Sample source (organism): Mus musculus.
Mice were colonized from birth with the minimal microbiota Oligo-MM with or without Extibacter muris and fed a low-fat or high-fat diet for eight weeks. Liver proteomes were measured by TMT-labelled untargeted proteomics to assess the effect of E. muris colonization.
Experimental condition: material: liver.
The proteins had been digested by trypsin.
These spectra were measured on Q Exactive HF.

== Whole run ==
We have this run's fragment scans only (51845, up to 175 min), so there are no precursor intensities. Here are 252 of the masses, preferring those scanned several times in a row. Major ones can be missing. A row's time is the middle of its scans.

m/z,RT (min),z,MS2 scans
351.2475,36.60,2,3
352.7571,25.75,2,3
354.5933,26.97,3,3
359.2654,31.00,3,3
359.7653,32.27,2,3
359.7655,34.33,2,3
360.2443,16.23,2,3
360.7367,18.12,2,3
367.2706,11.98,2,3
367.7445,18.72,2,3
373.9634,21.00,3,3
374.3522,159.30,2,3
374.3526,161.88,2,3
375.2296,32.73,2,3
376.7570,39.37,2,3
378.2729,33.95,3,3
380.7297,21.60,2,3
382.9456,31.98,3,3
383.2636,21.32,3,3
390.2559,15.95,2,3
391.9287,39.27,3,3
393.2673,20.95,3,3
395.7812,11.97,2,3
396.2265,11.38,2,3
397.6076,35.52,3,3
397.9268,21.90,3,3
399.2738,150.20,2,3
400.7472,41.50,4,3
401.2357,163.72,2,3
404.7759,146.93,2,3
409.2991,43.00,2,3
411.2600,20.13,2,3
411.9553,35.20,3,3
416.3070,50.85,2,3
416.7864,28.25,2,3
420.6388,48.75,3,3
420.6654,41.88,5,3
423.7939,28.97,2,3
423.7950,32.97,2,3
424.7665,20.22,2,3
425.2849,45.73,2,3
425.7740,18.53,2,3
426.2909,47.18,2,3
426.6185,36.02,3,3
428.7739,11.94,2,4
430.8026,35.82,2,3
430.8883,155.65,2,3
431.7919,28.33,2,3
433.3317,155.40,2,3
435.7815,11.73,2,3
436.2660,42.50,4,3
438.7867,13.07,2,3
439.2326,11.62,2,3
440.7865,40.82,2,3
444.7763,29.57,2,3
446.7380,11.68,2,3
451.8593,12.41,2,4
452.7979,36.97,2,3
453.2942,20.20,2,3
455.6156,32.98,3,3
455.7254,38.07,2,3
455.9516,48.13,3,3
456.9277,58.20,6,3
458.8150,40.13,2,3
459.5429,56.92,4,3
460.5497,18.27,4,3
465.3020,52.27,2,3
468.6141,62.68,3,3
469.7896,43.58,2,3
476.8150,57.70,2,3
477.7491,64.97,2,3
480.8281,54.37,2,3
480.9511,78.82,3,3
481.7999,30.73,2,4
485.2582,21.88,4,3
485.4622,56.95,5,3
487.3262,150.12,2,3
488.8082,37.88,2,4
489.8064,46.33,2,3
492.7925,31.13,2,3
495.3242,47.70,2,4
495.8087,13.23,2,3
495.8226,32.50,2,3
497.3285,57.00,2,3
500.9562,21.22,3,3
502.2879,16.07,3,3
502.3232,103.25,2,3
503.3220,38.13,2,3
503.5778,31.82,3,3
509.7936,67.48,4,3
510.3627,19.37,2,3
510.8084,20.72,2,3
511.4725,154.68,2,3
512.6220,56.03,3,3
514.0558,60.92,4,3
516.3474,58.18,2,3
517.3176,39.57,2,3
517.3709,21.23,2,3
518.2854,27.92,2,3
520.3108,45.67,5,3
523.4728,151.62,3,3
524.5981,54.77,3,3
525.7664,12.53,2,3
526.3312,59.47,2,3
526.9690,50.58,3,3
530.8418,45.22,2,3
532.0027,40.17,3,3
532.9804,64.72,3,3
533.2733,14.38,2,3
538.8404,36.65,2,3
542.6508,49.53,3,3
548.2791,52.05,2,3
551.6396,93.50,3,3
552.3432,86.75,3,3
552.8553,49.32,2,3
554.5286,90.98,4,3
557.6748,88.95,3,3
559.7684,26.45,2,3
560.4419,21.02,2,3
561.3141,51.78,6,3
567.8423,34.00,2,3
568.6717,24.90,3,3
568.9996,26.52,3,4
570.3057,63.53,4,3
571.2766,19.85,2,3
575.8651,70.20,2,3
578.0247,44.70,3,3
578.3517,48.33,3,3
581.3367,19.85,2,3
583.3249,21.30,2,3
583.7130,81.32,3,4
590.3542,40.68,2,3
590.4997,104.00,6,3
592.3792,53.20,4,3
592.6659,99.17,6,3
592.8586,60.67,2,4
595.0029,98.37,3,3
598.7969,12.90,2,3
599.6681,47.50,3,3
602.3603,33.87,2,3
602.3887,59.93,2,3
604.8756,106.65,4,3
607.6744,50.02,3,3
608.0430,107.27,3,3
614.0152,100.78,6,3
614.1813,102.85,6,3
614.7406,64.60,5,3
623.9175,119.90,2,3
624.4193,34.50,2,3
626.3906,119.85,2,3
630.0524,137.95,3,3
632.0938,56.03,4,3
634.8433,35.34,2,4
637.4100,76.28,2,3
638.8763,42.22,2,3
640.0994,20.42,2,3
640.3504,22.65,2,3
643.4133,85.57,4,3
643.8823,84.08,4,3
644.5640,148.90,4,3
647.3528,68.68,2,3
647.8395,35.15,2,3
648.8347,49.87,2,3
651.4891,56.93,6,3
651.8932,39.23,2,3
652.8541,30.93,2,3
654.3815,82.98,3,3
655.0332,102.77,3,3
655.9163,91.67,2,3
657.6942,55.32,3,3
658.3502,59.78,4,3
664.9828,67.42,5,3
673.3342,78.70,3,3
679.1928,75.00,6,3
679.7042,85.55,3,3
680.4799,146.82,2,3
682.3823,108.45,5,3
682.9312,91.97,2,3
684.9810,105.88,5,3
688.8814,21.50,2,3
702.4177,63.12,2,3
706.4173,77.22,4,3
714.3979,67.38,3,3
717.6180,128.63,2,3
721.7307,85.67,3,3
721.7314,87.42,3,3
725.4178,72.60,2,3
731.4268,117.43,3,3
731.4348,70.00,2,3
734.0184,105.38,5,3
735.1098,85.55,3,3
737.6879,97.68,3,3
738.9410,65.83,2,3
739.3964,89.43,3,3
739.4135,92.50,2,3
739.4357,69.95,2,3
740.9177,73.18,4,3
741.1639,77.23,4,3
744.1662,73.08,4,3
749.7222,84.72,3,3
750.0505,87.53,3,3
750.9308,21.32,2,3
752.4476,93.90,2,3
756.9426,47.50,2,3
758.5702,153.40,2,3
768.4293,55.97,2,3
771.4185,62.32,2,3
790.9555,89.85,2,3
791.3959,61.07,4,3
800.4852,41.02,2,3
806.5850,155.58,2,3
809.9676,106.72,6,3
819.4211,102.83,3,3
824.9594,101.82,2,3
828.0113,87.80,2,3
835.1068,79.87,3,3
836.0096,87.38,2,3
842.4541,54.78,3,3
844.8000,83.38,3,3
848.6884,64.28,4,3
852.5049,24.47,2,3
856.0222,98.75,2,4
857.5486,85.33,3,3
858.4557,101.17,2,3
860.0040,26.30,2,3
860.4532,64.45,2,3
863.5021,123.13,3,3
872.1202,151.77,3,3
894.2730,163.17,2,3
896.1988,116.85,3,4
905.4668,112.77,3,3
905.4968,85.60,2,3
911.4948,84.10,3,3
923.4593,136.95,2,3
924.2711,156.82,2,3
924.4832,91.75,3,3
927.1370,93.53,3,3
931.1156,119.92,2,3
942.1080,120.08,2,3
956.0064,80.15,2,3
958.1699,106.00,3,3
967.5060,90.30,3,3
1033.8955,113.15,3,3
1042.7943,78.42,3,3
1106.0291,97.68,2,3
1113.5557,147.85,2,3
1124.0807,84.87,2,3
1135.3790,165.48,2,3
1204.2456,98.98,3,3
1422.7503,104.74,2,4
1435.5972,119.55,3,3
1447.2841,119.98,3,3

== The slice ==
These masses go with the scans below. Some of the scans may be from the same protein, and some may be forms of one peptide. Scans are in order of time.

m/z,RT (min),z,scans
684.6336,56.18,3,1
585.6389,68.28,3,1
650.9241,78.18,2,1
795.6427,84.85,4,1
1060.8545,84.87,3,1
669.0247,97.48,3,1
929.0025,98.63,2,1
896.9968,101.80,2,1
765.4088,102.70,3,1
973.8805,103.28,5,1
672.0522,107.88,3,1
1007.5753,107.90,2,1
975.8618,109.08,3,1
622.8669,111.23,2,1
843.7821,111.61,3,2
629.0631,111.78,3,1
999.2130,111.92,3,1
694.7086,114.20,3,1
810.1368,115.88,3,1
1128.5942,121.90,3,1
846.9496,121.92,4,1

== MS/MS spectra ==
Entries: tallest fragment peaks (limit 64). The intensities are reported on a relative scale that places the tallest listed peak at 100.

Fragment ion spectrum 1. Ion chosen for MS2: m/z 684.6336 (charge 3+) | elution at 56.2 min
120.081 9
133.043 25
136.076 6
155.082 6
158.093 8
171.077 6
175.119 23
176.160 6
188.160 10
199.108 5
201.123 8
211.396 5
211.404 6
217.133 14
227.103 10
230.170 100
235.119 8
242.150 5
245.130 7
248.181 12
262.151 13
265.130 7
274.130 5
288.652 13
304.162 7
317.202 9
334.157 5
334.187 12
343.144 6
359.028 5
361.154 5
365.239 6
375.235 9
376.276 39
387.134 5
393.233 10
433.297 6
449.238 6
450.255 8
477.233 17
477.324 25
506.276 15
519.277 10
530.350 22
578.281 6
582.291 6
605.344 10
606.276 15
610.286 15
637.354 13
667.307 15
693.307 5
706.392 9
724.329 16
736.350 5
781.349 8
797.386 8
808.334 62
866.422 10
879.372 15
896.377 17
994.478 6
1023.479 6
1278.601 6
Explained peaks:
133.043	immonium C(cam)
136.076	immonium Y
158.093	y1-NH3
175.119	y1
230.170	cleaved tag
245.130	y4-NH3^2+
262.151	y2
343.144	int(C[Carbamidomethyl]TV-H2O)
361.154	int(C[Carbamidomethyl]TV)
365.239	a1
375.235	y3
393.233	b1
450.255	b2
506.276	y4
582.291	a3
605.344	y5
610.286	b3
667.307	b4
706.392	y6
724.329	b5
781.349	b6
866.422	y7
896.377	b7
994.478	y9
Best match: [TMT6plex]-YGC[Carbamidomethyl]GGGDC[Carbamidomethyl]GAC[Carbamidomethyl]TVMISR at M+2
Probability: 0.99
Source protein: Aldehyde oxidase 3 (Aox3, G3X982)

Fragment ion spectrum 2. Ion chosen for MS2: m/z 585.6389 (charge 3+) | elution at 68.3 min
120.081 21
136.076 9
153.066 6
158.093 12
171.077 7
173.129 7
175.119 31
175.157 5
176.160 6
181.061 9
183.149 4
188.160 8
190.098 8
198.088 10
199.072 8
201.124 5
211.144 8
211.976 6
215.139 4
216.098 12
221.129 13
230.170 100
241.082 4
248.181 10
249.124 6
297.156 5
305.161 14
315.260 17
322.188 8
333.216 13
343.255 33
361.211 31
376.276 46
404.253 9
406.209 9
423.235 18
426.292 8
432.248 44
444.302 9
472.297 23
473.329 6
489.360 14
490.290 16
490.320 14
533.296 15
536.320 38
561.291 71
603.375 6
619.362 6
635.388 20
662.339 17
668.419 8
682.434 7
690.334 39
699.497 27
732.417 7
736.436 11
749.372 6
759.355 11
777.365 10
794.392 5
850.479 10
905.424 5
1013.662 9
Explained peaks:
120.081	immonium F
158.093	y1-NH3
173.129	int(TV-CO)
175.119	y1
198.088	int(SQ-H2O)
201.124	int(TV)
215.139	int(LT)
216.098	int(SQ)
221.129	int(TF-CO)
230.170	cleaved tag
249.124	int(TF)
305.161	y2-NH3
322.188	y2
333.216	a1
361.211	b1
404.253	a2
406.209	y3-NH3
423.235	y3
432.248	b2
536.320	y4
561.291	b3
635.388	y5
662.339	a4
690.334	b4
736.436	y6
749.372	a5
759.355	b5-H2O
777.365	b5
850.479	y7
905.424	b6
Best match: [TMT6plex]-MAEESQNTVLTFR
Probability: 0.99
Source protein: Aldehyde oxidase 3 (Aox3, G3X982)

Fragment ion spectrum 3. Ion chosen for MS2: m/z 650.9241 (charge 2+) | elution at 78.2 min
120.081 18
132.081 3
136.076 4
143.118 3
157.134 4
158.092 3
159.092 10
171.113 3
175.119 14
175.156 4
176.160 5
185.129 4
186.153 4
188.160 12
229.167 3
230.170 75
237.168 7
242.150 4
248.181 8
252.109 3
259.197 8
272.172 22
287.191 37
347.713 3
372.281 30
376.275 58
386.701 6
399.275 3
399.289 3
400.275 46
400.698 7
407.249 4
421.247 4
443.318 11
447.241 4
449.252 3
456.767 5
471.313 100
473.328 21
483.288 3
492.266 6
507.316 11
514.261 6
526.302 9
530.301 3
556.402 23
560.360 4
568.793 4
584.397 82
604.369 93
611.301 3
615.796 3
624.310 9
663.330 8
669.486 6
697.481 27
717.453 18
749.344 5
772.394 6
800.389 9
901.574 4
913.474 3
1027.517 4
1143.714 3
Explained peaks:
157.134	int(IA-CO)
185.129	int(IA)
230.170	cleaved tag
259.197	a1
287.191	b1
372.281	a2
376.275	y1
400.275	b2
443.318	a3
471.313	b3
507.316	y2
556.402	a4
584.397	b4
604.369	y3
669.486	a5
697.481	b5
717.453	y4
901.574	y6
Best match: [TMT6plex]-GIAIIPMK[TMT6plex]
Probability: 0.99
Source protein: Aldehyde oxidase 3 (Aox3, G3X982)

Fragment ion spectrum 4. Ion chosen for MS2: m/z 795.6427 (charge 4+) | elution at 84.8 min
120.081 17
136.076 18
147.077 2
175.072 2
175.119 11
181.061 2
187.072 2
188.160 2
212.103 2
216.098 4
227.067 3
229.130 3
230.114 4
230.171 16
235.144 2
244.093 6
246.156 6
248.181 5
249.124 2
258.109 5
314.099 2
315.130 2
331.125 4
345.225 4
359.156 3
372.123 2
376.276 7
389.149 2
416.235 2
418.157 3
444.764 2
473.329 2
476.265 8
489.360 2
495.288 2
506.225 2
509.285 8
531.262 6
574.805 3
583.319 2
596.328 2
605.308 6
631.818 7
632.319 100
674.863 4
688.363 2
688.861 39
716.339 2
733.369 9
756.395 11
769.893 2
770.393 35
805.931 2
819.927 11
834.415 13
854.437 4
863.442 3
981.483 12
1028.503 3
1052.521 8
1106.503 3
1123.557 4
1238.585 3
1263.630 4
Explained peaks:
120.081	immonium F
136.076	immonium Y
147.077	int(SS-CO)
175.072	int(SS)
175.119	y1
187.072	int(DA)
212.103	int(TQ-H2O)
216.098	int(SQ)
229.130	y2-NH3
230.114	int(TQ)
230.171	cleaved tag
244.093	int(QD)
246.156	y2
249.124	int(FT)
258.109	int(QE)
315.130	int(QDA)
331.125	int(SQD)
345.225	y3
359.156	int(TQE)
389.149	int(QEM)
416.235	b2
418.157	int(SSQD)
444.764	b4^2+
476.265	y4
506.225	int(FTQE)
509.285	b5^2+
531.262	b3
574.805	b6^2+
605.308	y5
632.319	b7^2+
688.861	b8^2+
716.339	y6-NH3
733.369	y6
770.393	b9^2+
819.927	b10^2+
834.415	y7
854.437	b11-H2O^2+
863.442	b11^2+
981.483	y8
1028.503	b14^2+
1052.521	y9
1123.557	y10
1238.585	y11
1263.630	b7
Best match: [TMT6plex]-GEDK[TMT6plex]EMDIYVSSQDAAFTQEMVAR at M+1
Probability: 0.99
Source protein: Aldehyde oxidase 3 (Aox3, G3X982)

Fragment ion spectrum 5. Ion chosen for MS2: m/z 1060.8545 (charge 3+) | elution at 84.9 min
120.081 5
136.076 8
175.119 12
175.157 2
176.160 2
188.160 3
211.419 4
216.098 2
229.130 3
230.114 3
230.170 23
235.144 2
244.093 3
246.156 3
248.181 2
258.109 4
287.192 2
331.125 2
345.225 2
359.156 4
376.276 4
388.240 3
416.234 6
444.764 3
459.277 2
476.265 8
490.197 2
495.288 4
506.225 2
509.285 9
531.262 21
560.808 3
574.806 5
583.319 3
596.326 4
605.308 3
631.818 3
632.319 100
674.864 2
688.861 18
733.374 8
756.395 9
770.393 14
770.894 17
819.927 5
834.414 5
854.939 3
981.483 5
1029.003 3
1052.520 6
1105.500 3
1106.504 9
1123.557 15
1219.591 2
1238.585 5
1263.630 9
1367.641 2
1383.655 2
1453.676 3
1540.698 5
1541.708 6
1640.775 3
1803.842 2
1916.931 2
Explained peaks:
120.081	immonium F
136.076	immonium Y
175.119	y1
216.098	int(SQ)
229.130	y2-NH3
230.114	int(TQ)
230.170	cleaved tag
244.093	int(QD)
246.156	y2
258.109	int(QE)
287.192	b1
331.125	int(SQD)
345.225	y3
359.156	int(TQE)
388.240	a2
416.234	b2
444.764	b4^2+
476.265	y4
490.197	int(TQEM)
506.225	int(FTQE)
509.285	b5^2+
531.262	b3
574.806	b6^2+
605.308	y5
632.319	b7^2+
688.861	b8^2+
733.374	y6
770.393	b9^2+
770.894	b9^2+ isotope
819.927	b10^2+
834.414	y7
981.483	y8
1052.520	y9
1123.557	y10
1238.585	y11
1263.630	b7
1453.676	y13
1540.698	y14
1541.708	y14 isotope
Best match: [TMT6plex]-GEDK[TMT6plex]EMDIYVSSQDAAFTQEMVAR at M+2
Probability: 0.90
Not ruled out: [TMT6plex]-GEDK[TMT6plex]EMDIYVSSQ[Deamidated]DAAFTQEMVAR at M+1 (0.10)
Either deamidation, or the instrument picked a heavier isotope.
Source protein: Aldehyde oxidase 3 (Aox3, G3X982)

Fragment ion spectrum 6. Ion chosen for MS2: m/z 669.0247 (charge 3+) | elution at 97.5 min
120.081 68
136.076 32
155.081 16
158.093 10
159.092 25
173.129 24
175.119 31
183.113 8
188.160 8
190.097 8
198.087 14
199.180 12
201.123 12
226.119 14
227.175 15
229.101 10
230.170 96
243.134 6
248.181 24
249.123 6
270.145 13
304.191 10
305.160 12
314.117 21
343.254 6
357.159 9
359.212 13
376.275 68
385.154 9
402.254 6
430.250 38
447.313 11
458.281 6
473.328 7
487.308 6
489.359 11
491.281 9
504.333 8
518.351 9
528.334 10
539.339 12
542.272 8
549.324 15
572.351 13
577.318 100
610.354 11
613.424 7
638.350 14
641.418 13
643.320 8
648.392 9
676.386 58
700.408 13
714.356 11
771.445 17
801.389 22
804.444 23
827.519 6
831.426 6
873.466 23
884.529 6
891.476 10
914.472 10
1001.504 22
Explained peaks:
120.081	immonium F
136.076	immonium Y
158.093	y1-NH3
173.129	int(SI-CO)
175.119	y1
183.113	int(SI-H2O)
201.123	int(SI)
230.170	cleaved tag
305.160	y2-NH3
359.212	b1
402.254	a2
430.250	b2
542.272	y4
549.324	a3
577.318	b3
643.320	y5
648.392	a4
676.386	b4
714.356	y6
801.389	y7
804.444	b5
873.466	b6-H2O
891.476	b6
914.472	y8
1001.504	y9
Best match: [TMT6plex]-EAFVQSISLSATGYFR
Probability: 0.99
Source protein: Aldehyde oxidase 3 (Aox3, G3X982)

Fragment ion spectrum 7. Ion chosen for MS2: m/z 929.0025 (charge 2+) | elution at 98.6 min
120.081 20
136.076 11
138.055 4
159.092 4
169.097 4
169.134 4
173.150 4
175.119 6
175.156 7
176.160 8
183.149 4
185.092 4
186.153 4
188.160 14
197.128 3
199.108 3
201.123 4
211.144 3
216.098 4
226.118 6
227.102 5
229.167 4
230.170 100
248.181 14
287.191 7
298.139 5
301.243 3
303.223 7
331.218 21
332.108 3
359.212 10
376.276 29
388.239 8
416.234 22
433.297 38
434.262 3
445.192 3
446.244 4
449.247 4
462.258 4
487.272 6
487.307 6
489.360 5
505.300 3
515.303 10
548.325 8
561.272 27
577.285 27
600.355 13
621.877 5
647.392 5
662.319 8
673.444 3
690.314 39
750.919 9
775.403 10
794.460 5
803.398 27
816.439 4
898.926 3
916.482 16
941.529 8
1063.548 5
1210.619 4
Explained peaks:
120.081	immonium F
230.170	cleaved tag
331.218	a1
332.108	int(SDE)
359.212	b1
376.276	y1
433.297	y2
445.192	int(SDEL)
446.244	b2
548.325	y3
561.272	b3
647.392	y4
662.319	a4
690.314	b4
775.403	a5
794.460	y5
803.398	b5
916.482	b6
941.529	y6
1063.548	b7
1210.619	b8
Best match: [TMT6plex]-ESDELIFFVN[Deamidated]GK[TMT6plex]
Probability: 0.99
Source protein: Aldehyde oxidase 3 (Aox3, G3X982) (or a close relative)

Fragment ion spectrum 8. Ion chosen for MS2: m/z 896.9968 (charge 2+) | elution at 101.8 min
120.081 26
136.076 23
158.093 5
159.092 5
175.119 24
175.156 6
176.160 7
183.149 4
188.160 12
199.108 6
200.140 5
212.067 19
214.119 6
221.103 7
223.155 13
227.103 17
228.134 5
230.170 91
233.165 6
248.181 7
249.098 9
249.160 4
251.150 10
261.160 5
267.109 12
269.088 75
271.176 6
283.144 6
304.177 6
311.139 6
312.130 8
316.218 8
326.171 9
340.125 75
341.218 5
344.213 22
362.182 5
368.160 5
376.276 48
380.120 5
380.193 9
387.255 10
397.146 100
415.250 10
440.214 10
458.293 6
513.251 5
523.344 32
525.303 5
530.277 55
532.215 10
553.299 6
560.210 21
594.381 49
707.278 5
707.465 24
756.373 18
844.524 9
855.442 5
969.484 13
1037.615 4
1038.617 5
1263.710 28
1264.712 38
Explained peaks:
120.081	immonium F
136.076	immonium Y
158.093	y1-NH3
175.119	y1
230.170	cleaved tag
271.176	y2-NH3
316.218	a1
326.171	int(PEV)
341.218	int(NLL)
344.213	b1
387.255	a2
415.250	b2
440.214	int(PEVN)
513.251	b3-NH3
530.277	b3
553.299	int(PEVNL)
756.373	b5
855.442	b6
969.484	b7
1037.615	y8
1038.617	y8 isotope
1263.710	y10
1264.712	y10 isotope
Best match: [TMT6plex]-NADPEVNLLFYLR
Probability: 0.99
Source protein: Aldehyde oxidase 3 (Aox3, G3X982)

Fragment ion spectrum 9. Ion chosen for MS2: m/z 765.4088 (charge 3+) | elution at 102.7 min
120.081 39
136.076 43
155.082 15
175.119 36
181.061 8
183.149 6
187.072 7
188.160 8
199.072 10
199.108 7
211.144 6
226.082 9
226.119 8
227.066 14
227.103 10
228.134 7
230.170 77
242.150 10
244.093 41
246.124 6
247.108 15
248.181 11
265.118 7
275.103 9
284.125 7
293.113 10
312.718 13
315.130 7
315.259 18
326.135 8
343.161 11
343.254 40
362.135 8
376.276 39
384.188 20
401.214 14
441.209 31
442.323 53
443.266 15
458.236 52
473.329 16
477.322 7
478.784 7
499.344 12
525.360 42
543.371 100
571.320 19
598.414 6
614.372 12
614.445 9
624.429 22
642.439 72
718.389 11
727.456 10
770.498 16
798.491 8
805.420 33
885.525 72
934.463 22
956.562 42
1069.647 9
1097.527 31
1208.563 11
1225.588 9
Explained peaks:
120.081	immonium F
136.076	immonium Y
155.082	int(GP)
175.119	y1
187.072	int(DA)
199.108	int(PE-CO)
227.103	int(PE)
228.134	int(VQ)
230.170	cleaved tag
242.150	int(LQ)
244.093	int(QD)
265.118	int(YE-CO)
275.103	int(YE-H2O)
284.125	int(GPE)
293.113	int(YE)
315.130	int(QDA)
315.259	a1
343.161	int(VQD)
343.254	b1
384.188	y3-NH3
401.214	y3
441.209	y4-NH3
442.323	b2
458.236	y4
525.360	b3-H2O
543.371	b3
571.320	y5
614.445	a4
624.429	b4-H2O
642.439	b4
718.389	y6
770.498	b5
805.420	y7
885.525	b6
934.463	y8
956.562	b7
1069.647	b8
1097.527	y9
1208.563	y10-NH3
1225.588	y10
Best match: [TMT6plex]-IVTVQDALQYESFIGPER
Probability: 0.99
Source protein: Aldehyde oxidase 3 (Aox3, G3X982)

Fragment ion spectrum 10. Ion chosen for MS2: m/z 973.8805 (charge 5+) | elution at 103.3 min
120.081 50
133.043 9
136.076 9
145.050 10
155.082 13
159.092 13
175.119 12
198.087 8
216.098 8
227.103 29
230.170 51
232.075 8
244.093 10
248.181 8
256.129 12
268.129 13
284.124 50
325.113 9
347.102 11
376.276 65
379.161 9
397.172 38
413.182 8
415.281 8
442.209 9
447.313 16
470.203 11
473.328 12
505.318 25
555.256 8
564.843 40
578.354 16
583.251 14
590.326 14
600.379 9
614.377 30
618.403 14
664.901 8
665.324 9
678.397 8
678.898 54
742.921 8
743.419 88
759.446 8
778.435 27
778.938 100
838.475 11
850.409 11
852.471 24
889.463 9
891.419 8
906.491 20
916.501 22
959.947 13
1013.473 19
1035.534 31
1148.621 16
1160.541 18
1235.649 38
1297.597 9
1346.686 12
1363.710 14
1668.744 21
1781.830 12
Explained peaks:
120.081	immonium F
133.043	immonium C(cam)
136.076	immonium Y
175.119	y1
198.087	int(QS-H2O)
216.098	int(QS)
230.170	cleaved tag
232.075	int(C[Carbamidomethyl]A)
244.093	int(DQ)
347.102	int(C[Carbamidomethyl]AD)
415.281	b3^2+
564.843	b6^2+
590.326	y5
614.377	b7^2+
678.898	b8^2+
743.419	b9^2+
778.938	b10^2+
850.409	y7
852.471	b11^2+
891.419	y15^2+
916.501	b12^2+
959.947	y16^2+
1013.473	y8
1160.541	y9
1297.597	y10
1668.744	y14
1781.830	y15
Best match: [TMT6plex]-K[TMT6plex]LEQGNVEEAFQC[Carbamidomethyl]ADQILEGEVHLGGQEHFYMETQSVR at M+1
Probability: 0.85
Source protein: Aldehyde oxidase 3 (Aox3, G3X982)

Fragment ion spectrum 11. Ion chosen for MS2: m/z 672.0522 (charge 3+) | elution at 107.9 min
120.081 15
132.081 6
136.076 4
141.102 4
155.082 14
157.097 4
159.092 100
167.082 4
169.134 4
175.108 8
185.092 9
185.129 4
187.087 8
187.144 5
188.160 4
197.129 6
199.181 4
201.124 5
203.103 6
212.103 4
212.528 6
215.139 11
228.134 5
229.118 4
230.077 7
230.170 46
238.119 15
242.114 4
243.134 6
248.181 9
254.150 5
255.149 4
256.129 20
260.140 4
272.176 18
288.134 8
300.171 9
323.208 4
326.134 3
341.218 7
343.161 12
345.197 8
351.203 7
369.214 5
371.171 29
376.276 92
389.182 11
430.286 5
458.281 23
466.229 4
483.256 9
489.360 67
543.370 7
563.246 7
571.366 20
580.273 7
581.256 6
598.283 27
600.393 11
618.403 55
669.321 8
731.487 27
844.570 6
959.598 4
Explained peaks:
155.082	int(PG)
159.092	immonium W
175.108	a2
185.092	b2-H2O
185.129	int(IA)
187.144	int(TL-CO)
197.129	int(TL-H2O)
201.124	int(DL-CO)
203.103	b2
215.139	int(TL)
228.134	int(LN)
229.118	int(DL)
230.077	int(ND)
230.170	cleaved tag
238.119	int(PGT-H2O)
243.134	int(LE)
256.129	int(PGT)
260.140	int(TW-CO)
272.176	int(WI-CO)
288.134	int(TW)
300.171	int(WI)
343.161	int(LND)
369.214	int(PGTL)
371.171	b3-H2O
376.276	y1
389.182	b3
483.256	int(PGTLN)
489.360	y2
598.283	int(PGTLND)
600.393	y3-H2O
618.403	y3
731.487	y4
844.570	y5
959.598	y6
Best match: TTWIAPGTLNDLLELK[TMT6plex]
Probability: 0.99
Source protein: Aldehyde oxidase 3 (Aox3, G3X982)

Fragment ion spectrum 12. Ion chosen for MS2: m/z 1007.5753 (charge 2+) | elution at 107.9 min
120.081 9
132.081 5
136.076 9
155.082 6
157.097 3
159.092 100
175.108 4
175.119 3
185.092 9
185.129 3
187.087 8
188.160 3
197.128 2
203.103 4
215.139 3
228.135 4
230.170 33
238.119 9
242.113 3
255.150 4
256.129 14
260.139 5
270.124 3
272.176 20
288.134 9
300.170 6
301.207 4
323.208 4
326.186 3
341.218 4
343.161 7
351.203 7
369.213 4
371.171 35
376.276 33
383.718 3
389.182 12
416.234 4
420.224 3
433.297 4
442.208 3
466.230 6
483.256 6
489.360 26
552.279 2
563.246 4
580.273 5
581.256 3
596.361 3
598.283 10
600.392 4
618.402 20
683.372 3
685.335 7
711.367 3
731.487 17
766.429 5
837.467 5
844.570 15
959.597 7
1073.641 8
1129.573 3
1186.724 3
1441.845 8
Same neutral mass as scan 11, in a different charge state and at about the same time. The peaks in common include scan 11's b2, b3, y1, y2, y3, y4, y5 and y6.
Explained peaks:
155.082	int(PG)
159.092	immonium W
175.108	a2
185.092	b2-H2O
185.129	int(IA)
197.128	int(TL-H2O)
203.103	b2
215.139	int(TL)
228.135	int(LN)
230.170	cleaved tag
238.119	int(PGT-H2O)
256.129	int(PGT)
260.139	int(TW-CO)
270.124	int(TW-H2O)
272.176	int(WI-CO)
288.134	int(TW)
300.170	int(WI)
343.161	int(LND)
369.213	int(PGTL)
371.171	b3-H2O
376.276	y1
389.182	b3
483.256	int(PGTLN)
489.360	y2
598.283	int(PGTLND)
600.392	y3-H2O
618.402	y3
731.487	y4
844.570	y5
959.597	y6
1073.641	y7
1186.724	y8
1441.845	y11
Best match: TTWIAPGTLNDLLELK[TMT6plex]
Probability: 0.99
Source protein: Aldehyde oxidase 3 (Aox3, G3X982)

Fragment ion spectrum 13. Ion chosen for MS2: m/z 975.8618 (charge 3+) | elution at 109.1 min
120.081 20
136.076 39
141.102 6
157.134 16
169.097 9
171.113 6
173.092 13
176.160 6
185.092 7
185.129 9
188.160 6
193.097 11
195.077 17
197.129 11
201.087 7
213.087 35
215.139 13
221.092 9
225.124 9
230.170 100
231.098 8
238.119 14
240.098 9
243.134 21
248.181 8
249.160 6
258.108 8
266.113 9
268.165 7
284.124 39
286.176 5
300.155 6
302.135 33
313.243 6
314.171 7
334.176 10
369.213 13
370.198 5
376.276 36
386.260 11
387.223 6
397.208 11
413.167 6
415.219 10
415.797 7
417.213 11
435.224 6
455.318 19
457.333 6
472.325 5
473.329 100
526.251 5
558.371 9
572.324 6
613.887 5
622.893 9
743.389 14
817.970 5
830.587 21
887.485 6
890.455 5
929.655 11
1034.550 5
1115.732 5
Explained peaks:
120.081	immonium F
136.076	immonium Y
157.134	int(AI-CO)
171.113	int(LG)
173.092	int(TA)
185.129	int(AI)
193.097	int(GY-CO)
197.129	int(LT-H2O)
201.087	int(AE)
213.087	b2-H2O
215.139	int(LT)
221.092	int(GY)
225.124	int(IE-H2O)
230.170	cleaved tag
231.098	b2
240.098	int(EQ-H2O)
243.134	int(IE)
258.108	int(EQ)
268.165	int(TAI-H2O)
284.124	b3-H2O
286.176	int(TAI)
300.155	int(ELG)
302.135	b3
314.171	int(AIE)
334.176	int(LGY)
376.276	y1
387.223	a4
397.208	b4-H2O
415.219	b4
415.797	y3^2+
435.224	int(GYLT)
455.318	y2-H2O
457.333	int(VK[TMT6plex])
473.329	y2
526.251	b5-H2O
558.371	y5^2+
613.887	y6-H2O^2+
622.893	y6^2+
817.970	y9^2+
830.587	y3
929.655	y4
1115.732	y5
Best match: ETAIELGYLTAEQFDEWVK[TMT6plex]PK[TMT6plex]
Probability: 0.99
Source protein: Fumarate hydratase, mitochondrial (Fh, P97807)

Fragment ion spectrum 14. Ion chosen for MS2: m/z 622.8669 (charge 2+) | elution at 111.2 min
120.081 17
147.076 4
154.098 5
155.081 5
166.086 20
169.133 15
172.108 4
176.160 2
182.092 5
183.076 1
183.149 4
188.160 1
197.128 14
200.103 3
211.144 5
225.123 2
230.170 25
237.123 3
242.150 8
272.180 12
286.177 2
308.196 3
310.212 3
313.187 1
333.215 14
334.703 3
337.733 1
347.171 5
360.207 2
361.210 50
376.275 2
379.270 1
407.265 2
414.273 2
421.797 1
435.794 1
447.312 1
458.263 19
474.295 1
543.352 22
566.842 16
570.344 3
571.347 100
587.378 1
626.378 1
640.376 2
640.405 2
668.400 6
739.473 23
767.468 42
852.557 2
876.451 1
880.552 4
Explained peaks:
120.081	immonium F
166.086	y1
169.133	int(PV-CO)
172.108	int(QA-CO)
183.149	int(PI-CO)
197.128	int(PV)
200.103	int(QA)
211.144	int(PI)
230.170	cleaved tag
237.123	y2
242.150	int(IQ)
308.196	int(PIP)
310.212	int(IPV)
313.187	int(IQA)
333.215	a1
347.171	y3-H2O
361.210	b1
407.265	int(PIPV)
458.263	b2
543.352	a3
571.347	b3
640.405	a4
668.400	b4
739.473	a5
767.468	b5
852.557	a6
880.552	b6
Best match: [TMT6plex]-MPIPVIQAF
Probability: 0.99
Source protein: Fumarate hydratase, mitochondrial (Fh, P97807)

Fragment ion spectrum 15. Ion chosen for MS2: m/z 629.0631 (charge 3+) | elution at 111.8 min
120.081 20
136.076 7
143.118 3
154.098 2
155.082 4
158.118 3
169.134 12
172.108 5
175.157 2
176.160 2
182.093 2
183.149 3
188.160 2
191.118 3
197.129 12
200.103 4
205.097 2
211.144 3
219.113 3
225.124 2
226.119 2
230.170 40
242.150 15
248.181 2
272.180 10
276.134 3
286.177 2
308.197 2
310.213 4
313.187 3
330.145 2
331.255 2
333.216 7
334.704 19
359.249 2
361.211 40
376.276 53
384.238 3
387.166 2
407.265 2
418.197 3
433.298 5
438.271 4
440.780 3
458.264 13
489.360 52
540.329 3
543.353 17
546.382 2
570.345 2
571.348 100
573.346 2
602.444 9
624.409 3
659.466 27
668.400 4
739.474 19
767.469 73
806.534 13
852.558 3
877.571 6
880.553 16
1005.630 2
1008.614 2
Compared with scan 14, this peptide measures about 640.45 Da heavier. Recurring here: that scan's b1, b2, b3, b4, b5 and b6. Moved by the same mass: scan 14's y1 to 806.534 (y5 here), y2 to 877.571 (y6 here).
Explained peaks:
120.081	immonium F
169.134	int(PV-CO)
172.108	int(QA-CO)
183.149	int(PI-CO)
191.118	int(AF-CO)
197.129	int(PV)
200.103	int(QA)
205.097	int(FG)
211.144	int(PI)
219.113	int(AF)
230.170	cleaved tag
242.150	int(IQ)
276.134	int(AFG)
308.197	int(PIP)
310.213	int(IPV)
313.187	int(IQA)
333.216	a1
359.249	y1-NH3
361.211	b1
376.276	y1
407.265	int(PIPV)
438.271	int(PVIQ)
458.264	b2
489.360	y2
543.353	a3
571.348	b3
602.444	y3
659.466	y4
668.400	b4
739.474	a5
767.469	b5
806.534	y5
852.558	a6
877.571	y6
880.553	b6
1005.630	y7
1008.614	b7
Best match: [TMT6plex]-MPIPVIQAFGILK[TMT6plex]
Probability: 0.99
Source protein: Fumarate hydratase, mitochondrial (Fh, P97807)

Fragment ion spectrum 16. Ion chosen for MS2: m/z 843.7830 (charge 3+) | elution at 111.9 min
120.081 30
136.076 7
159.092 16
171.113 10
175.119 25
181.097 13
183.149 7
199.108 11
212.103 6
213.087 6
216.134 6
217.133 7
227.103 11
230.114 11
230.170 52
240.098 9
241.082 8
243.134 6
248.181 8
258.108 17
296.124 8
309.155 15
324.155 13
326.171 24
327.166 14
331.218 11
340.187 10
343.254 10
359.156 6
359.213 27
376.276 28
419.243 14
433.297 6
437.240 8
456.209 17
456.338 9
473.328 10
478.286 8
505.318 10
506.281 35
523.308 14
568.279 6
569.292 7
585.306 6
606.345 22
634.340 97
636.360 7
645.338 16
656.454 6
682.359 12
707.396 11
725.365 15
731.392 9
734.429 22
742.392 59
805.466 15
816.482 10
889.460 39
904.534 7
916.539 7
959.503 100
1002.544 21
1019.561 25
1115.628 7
Explained peaks:
120.081	immonium F
171.113	int(PT-CO)
175.119	y1
181.097	int(PT-H2O)
199.108	int(PT)
212.103	int(TQ-H2O)
213.087	int(DP)
227.103	int(PE)
230.114	int(TQ)
230.170	cleaved tag
240.098	int(QE-H2O)
243.134	int(EL)
258.108	int(QE)
309.155	int(PTQ-H2O)
324.155	int(PPE)
326.171	int(PLD)
327.166	int(PTQ)
331.218	a1
340.187	int(PEL)
359.156	int(TQE)
359.213	b1
419.243	y3
437.240	int(PPEL)
456.209	int(PTQE)
478.286	a2
506.281	b2
568.279	int(PPELM)
569.292	int(PTQEL)
606.345	a3
634.340	b3
645.338	y5
725.365	y6-NH3
731.392	b4
742.392	y6
889.460	y7
959.503	b6
1002.544	y8
1115.628	y9
Best match: [TMT6plex]-EFQPLDPTQELIFPPELMR
Probability: 0.99
Source protein: Aldehyde oxidase 3 (Aox3, G3X982)

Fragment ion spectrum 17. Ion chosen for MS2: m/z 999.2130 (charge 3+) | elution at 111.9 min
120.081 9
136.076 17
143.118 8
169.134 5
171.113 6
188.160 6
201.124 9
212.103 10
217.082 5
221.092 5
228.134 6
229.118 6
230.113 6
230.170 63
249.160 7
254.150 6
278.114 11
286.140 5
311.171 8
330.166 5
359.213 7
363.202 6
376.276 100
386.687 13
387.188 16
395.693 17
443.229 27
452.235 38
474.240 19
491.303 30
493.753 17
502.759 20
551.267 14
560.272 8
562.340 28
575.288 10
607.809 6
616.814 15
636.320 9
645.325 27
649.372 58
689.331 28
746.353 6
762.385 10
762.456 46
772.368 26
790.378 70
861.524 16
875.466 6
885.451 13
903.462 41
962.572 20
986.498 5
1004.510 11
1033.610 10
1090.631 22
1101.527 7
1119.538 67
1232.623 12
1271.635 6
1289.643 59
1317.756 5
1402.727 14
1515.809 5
Explained peaks:
136.076	immonium Y
143.118	int(LG-CO)
171.113	int(LG)
201.124	int(TV)
212.103	int(GAT-H2O)
217.082	int(DT)
221.092	int(YG)
228.134	int(GGI)
229.118	int(DL)
230.113	int(GAT)
230.170	cleaved tag
278.114	int(YGG)
286.140	int(DLG)
330.166	int(ITD)
359.213	b1
376.276	y1
387.188	int(TDLG)
474.240	b2
491.303	y2
562.340	y3
575.288	b3
649.372	y4
689.331	b4
762.385	a5
762.456	y5
772.368	b5-H2O
790.378	b5
861.524	y6
875.466	a6
885.451	b6-H2O
903.462	b6
962.572	y7
986.498	b7-H2O
1004.510	b7
1033.610	y8
1090.631	y9
1101.527	b8-H2O
1119.538	b8
1232.623	b9
1271.635	b10-H2O
1289.643	b10
1317.756	y12
1402.727	b11
1515.809	b12
Best match: [TMT6plex]-EDTNTITDLGILYGGIGATVISADK[TMT6plex]
Probability: 0.99
Source protein: Aldehyde oxidase 3 (Aox3, G3X982)

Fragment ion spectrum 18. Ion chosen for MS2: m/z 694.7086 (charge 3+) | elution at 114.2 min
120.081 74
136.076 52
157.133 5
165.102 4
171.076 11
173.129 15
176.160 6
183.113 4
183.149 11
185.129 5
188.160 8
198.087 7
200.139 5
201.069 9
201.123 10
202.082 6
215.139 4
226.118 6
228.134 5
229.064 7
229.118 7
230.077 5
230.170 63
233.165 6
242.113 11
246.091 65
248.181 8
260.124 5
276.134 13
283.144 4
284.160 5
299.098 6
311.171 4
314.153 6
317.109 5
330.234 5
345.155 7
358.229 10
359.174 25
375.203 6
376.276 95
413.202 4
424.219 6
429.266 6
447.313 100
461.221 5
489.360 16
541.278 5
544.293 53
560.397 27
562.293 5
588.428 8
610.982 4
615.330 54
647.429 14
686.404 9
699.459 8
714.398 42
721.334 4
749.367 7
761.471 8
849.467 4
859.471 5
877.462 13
Explained peaks:
120.081	immonium F
157.133	int(AL-CO)
173.129	int(SI-CO)
183.113	int(SI-H2O)
185.129	int(AL)
200.139	int(NL-CO)
201.123	int(SI)
202.082	int(NS)
215.139	int(IT)
228.134	int(NL)
229.064	b2-NH3
229.118	int(LD)
230.077	int(DN)
230.170	cleaved tag
242.113	int(TSA-H2O)
246.091	b2
260.124	int(TSA)
276.134	int(FQ)
299.098	int(DNS-H2O)
317.109	int(DNS)
359.174	b3
375.203	int(NLF)
376.276	y1
447.313	y2
560.397	y3
647.429	y4
721.334	b6
761.471	y5
859.471	y6-NH3
Best match: MNLFQSITSALDNSLAK[TMT6plex]
Probability: 0.99
Source protein: 2-oxoisovalerate dehydrogenase subunit beta, mitochondrial (Bckdhb, Q6P3A8)

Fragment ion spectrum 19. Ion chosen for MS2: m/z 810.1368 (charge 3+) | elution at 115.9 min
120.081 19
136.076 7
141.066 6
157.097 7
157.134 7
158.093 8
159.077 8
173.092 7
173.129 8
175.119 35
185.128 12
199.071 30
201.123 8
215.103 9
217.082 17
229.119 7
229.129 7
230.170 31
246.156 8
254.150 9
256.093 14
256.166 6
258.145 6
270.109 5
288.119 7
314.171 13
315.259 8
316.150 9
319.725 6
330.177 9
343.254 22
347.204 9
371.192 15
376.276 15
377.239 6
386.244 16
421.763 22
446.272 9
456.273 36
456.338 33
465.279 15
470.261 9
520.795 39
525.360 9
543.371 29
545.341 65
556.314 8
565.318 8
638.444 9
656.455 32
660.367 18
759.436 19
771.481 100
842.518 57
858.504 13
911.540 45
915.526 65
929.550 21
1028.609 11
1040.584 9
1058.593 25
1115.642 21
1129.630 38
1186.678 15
Explained peaks:
141.066	int(AS-H2O)
157.097	int(GV)
157.134	int(AL-CO)
158.093	y1-NH3
159.077	int(AS)
173.092	int(TA)
173.129	int(IS-CO)
175.119	y1
185.128	int(AL)
199.071	int(SE-H2O)
201.123	int(IS)
215.103	int(VD)
217.082	int(SE)
229.119	int(LD)
229.129	y2-NH3
230.170	cleaved tag
246.156	y2
256.166	int(ALA)
258.145	int(SLG)
270.109	int(ASE-H2O)
288.119	int(ASE)
314.171	int(EAL)
315.259	a1
316.150	int(SLD)
330.177	y3-NH3
343.254	b1
347.204	y3
371.192	int(GVVD)
446.272	y4
456.338	b2
525.360	b3-H2O
543.371	b3
545.341	y5
638.444	b4-H2O
656.455	b4
660.367	y6
759.436	y7
771.481	b5
842.518	b6
858.504	y8
911.540	b7-H2O
915.526	y9
929.550	b7
1028.609	y10
1040.584	b8-H2O
1058.593	b8
1115.642	y11
1129.630	b9
1186.678	y12
Best match: [TMT6plex]-IISLDASEALASLGVVDVVTAR
Probability: 0.99
Source protein: Aldehyde oxidase 3 (Aox3, G3X982)

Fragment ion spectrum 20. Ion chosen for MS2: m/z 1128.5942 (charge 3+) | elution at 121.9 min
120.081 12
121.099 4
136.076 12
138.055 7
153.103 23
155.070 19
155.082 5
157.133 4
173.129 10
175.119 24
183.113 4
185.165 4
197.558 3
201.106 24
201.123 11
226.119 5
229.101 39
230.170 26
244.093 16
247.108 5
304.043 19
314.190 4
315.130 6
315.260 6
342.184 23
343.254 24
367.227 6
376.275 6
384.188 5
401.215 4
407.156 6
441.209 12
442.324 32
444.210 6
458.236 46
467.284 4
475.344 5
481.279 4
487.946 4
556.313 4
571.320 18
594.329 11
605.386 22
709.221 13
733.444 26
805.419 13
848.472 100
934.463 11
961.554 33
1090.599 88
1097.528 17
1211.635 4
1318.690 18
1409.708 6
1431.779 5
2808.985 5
Explained peaks:
120.081	immonium F
136.076	immonium Y
155.082	int(GP)
173.129	int(VT-CO)
175.119	y1
183.113	int(VT-H2O)
201.106	int(PM-CO)
201.123	int(VT)
229.101	int(PM)
230.170	cleaved tag
244.093	int(QD)
315.130	int(QDA)
315.260	a1
342.184	int(PMI)
343.254	b1
384.188	y3-NH3
401.215	y3
407.156	int(YQD)
441.209	y4-NH3
442.324	b2
444.210	int(TVQD)
458.236	y4
571.320	y5
605.386	b3
733.444	b4
805.419	y7
848.472	b5
934.463	y8
961.554	b6
1090.599	b7
1097.528	y9
1318.690	b9
1409.708	y12
1431.779	b10
Best match: [TMT6plex]-IVYQDIEPMIVTVQDALQYESFIGPER at M+1
Probability: 0.98
Source protein: Aldehyde oxidase 3 (Aox3, G3X982)

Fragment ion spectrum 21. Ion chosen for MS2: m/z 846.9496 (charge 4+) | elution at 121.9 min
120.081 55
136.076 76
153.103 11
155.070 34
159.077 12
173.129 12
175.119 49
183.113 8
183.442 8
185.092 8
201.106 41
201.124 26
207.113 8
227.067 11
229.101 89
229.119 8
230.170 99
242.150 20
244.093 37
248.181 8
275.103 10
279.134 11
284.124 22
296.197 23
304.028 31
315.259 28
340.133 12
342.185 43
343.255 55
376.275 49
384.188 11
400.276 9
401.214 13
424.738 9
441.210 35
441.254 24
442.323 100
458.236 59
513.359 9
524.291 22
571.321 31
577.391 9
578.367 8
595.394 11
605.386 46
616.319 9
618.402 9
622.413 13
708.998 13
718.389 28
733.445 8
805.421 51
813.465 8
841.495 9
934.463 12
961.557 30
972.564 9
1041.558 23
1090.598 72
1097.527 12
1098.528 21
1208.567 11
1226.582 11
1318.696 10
Explained peaks:
120.081	immonium F
136.076	immonium Y
173.129	int(VT-CO)
175.119	y1
183.113	int(VT-H2O)
201.106	int(PM-CO)
201.124	int(VT)
229.101	int(PM)
229.119	int(DI)
230.170	cleaved tag
242.150	int(LQ)
244.093	int(QD)
284.124	int(GPE)
315.259	a1
342.185	int(PMI)
343.255	b1
384.188	y3-NH3
401.214	y3
441.210	y4-NH3
441.254	int(PMIV)
442.323	b2
458.236	y4
571.321	y5
577.391	a3
605.386	b3
718.389	y6
733.445	b4
805.421	y7
934.463	y8
961.557	b6
1090.598	b7
1097.527	y9
1098.528	y9 isotope
1208.567	y10-NH3
1318.696	b9
Best match: [TMT6plex]-IVYQDIEPMIVTVQDALQYESFIGPER at M+2
Probability: 0.85
Source protein: Aldehyde oxidase 3 (Aox3, G3X982)

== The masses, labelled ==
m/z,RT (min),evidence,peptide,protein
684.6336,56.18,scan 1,[TMT6plex]-YGC[Carbamidomethyl]GGGDC[Carbamidomethyl]GAC[Carbamidomethyl]TVMISR at M+2,Aox3
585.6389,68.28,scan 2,[TMT6plex]-MAEESQNTVLTFR,Aox3
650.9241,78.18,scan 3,[TMT6plex]-GIAIIPMK[TMT6plex],Aox3
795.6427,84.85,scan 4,[TMT6plex]-GEDK[TMT6plex]EMDIYVSSQDAAFTQEMVAR at M+1,Aox3
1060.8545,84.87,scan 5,[TMT6plex]-GEDK[TMT6plex]EMDIYVSSQDAAFTQEMVAR at M+2,Aox3
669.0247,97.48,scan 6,[TMT6plex]-EAFVQSISLSATGYFR,Aox3
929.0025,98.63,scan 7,[TMT6plex]-ESDELIFFVN[Deamidated]GK[TMT6plex],Aox3 (or a close relative)
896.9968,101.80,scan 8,[TMT6plex]-NADPEVNLLFYLR,Aox3
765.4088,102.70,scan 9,[TMT6plex]-IVTVQDALQYESFIGPER,Aox3
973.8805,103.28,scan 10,[TMT6plex]-K[TMT6plex]LEQGNVEEAFQC[Carbamidomethyl]ADQILEGEVHLGGQEHFYMETQSVR at M+1,Aox3
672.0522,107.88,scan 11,TTWIAPGTLNDLLELK[TMT6plex],Aox3
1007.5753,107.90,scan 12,TTWIAPGTLNDLLELK[TMT6plex],Aox3
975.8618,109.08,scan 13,ETAIELGYLTAEQFDEWVK[TMT6plex]PK[TMT6plex],Fh
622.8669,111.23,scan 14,[TMT6plex]-MPIPVIQAF,Fh
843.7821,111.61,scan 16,[TMT6plex]-EFQPLDPTQELIFPPELMR,Aox3
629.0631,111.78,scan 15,[TMT6plex]-MPIPVIQAFGILK[TMT6plex],Fh
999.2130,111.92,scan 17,[TMT6plex]-EDTNTITDLGILYGGIGATVISADK[TMT6plex],Aox3
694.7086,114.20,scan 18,MNLFQSITSALDNSLAK[TMT6plex],Bckdhb
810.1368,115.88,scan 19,[TMT6plex]-IISLDASEALASLGVVDVVTAR,Aox3
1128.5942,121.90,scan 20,[TMT6plex]-IVYQDIEPMIVTVQDALQYESFIGPER at M+1,Aox3
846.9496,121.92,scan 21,[TMT6plex]-IVYQDIEPMIVTVQDALQYESFIGPER at M+2,Aox3

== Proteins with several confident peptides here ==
- Scans 1, 2, 3, 4, 5, 6, 7, 8, 9, 10, 11, 12, 16, 17, 19, 20 and 21: 14 peptides of Aldehyde oxidase 3 (Aox3, G3X982). These scans cover residues 6-17, 23-35, 45-61, 206-237, 241-256, 451-475, 624-645, 691-755, 760-783, 1002-1009 and 1124-1139 of its 1335 residues. 1 of the peptides could also come from a close relative.
- Scans 13, 14 and 15: 3 peptides of Fumarate hydratase, mitochondrial (Fh, P97807). These scans cover residues 85-97 and 481-501 of its 507 residues.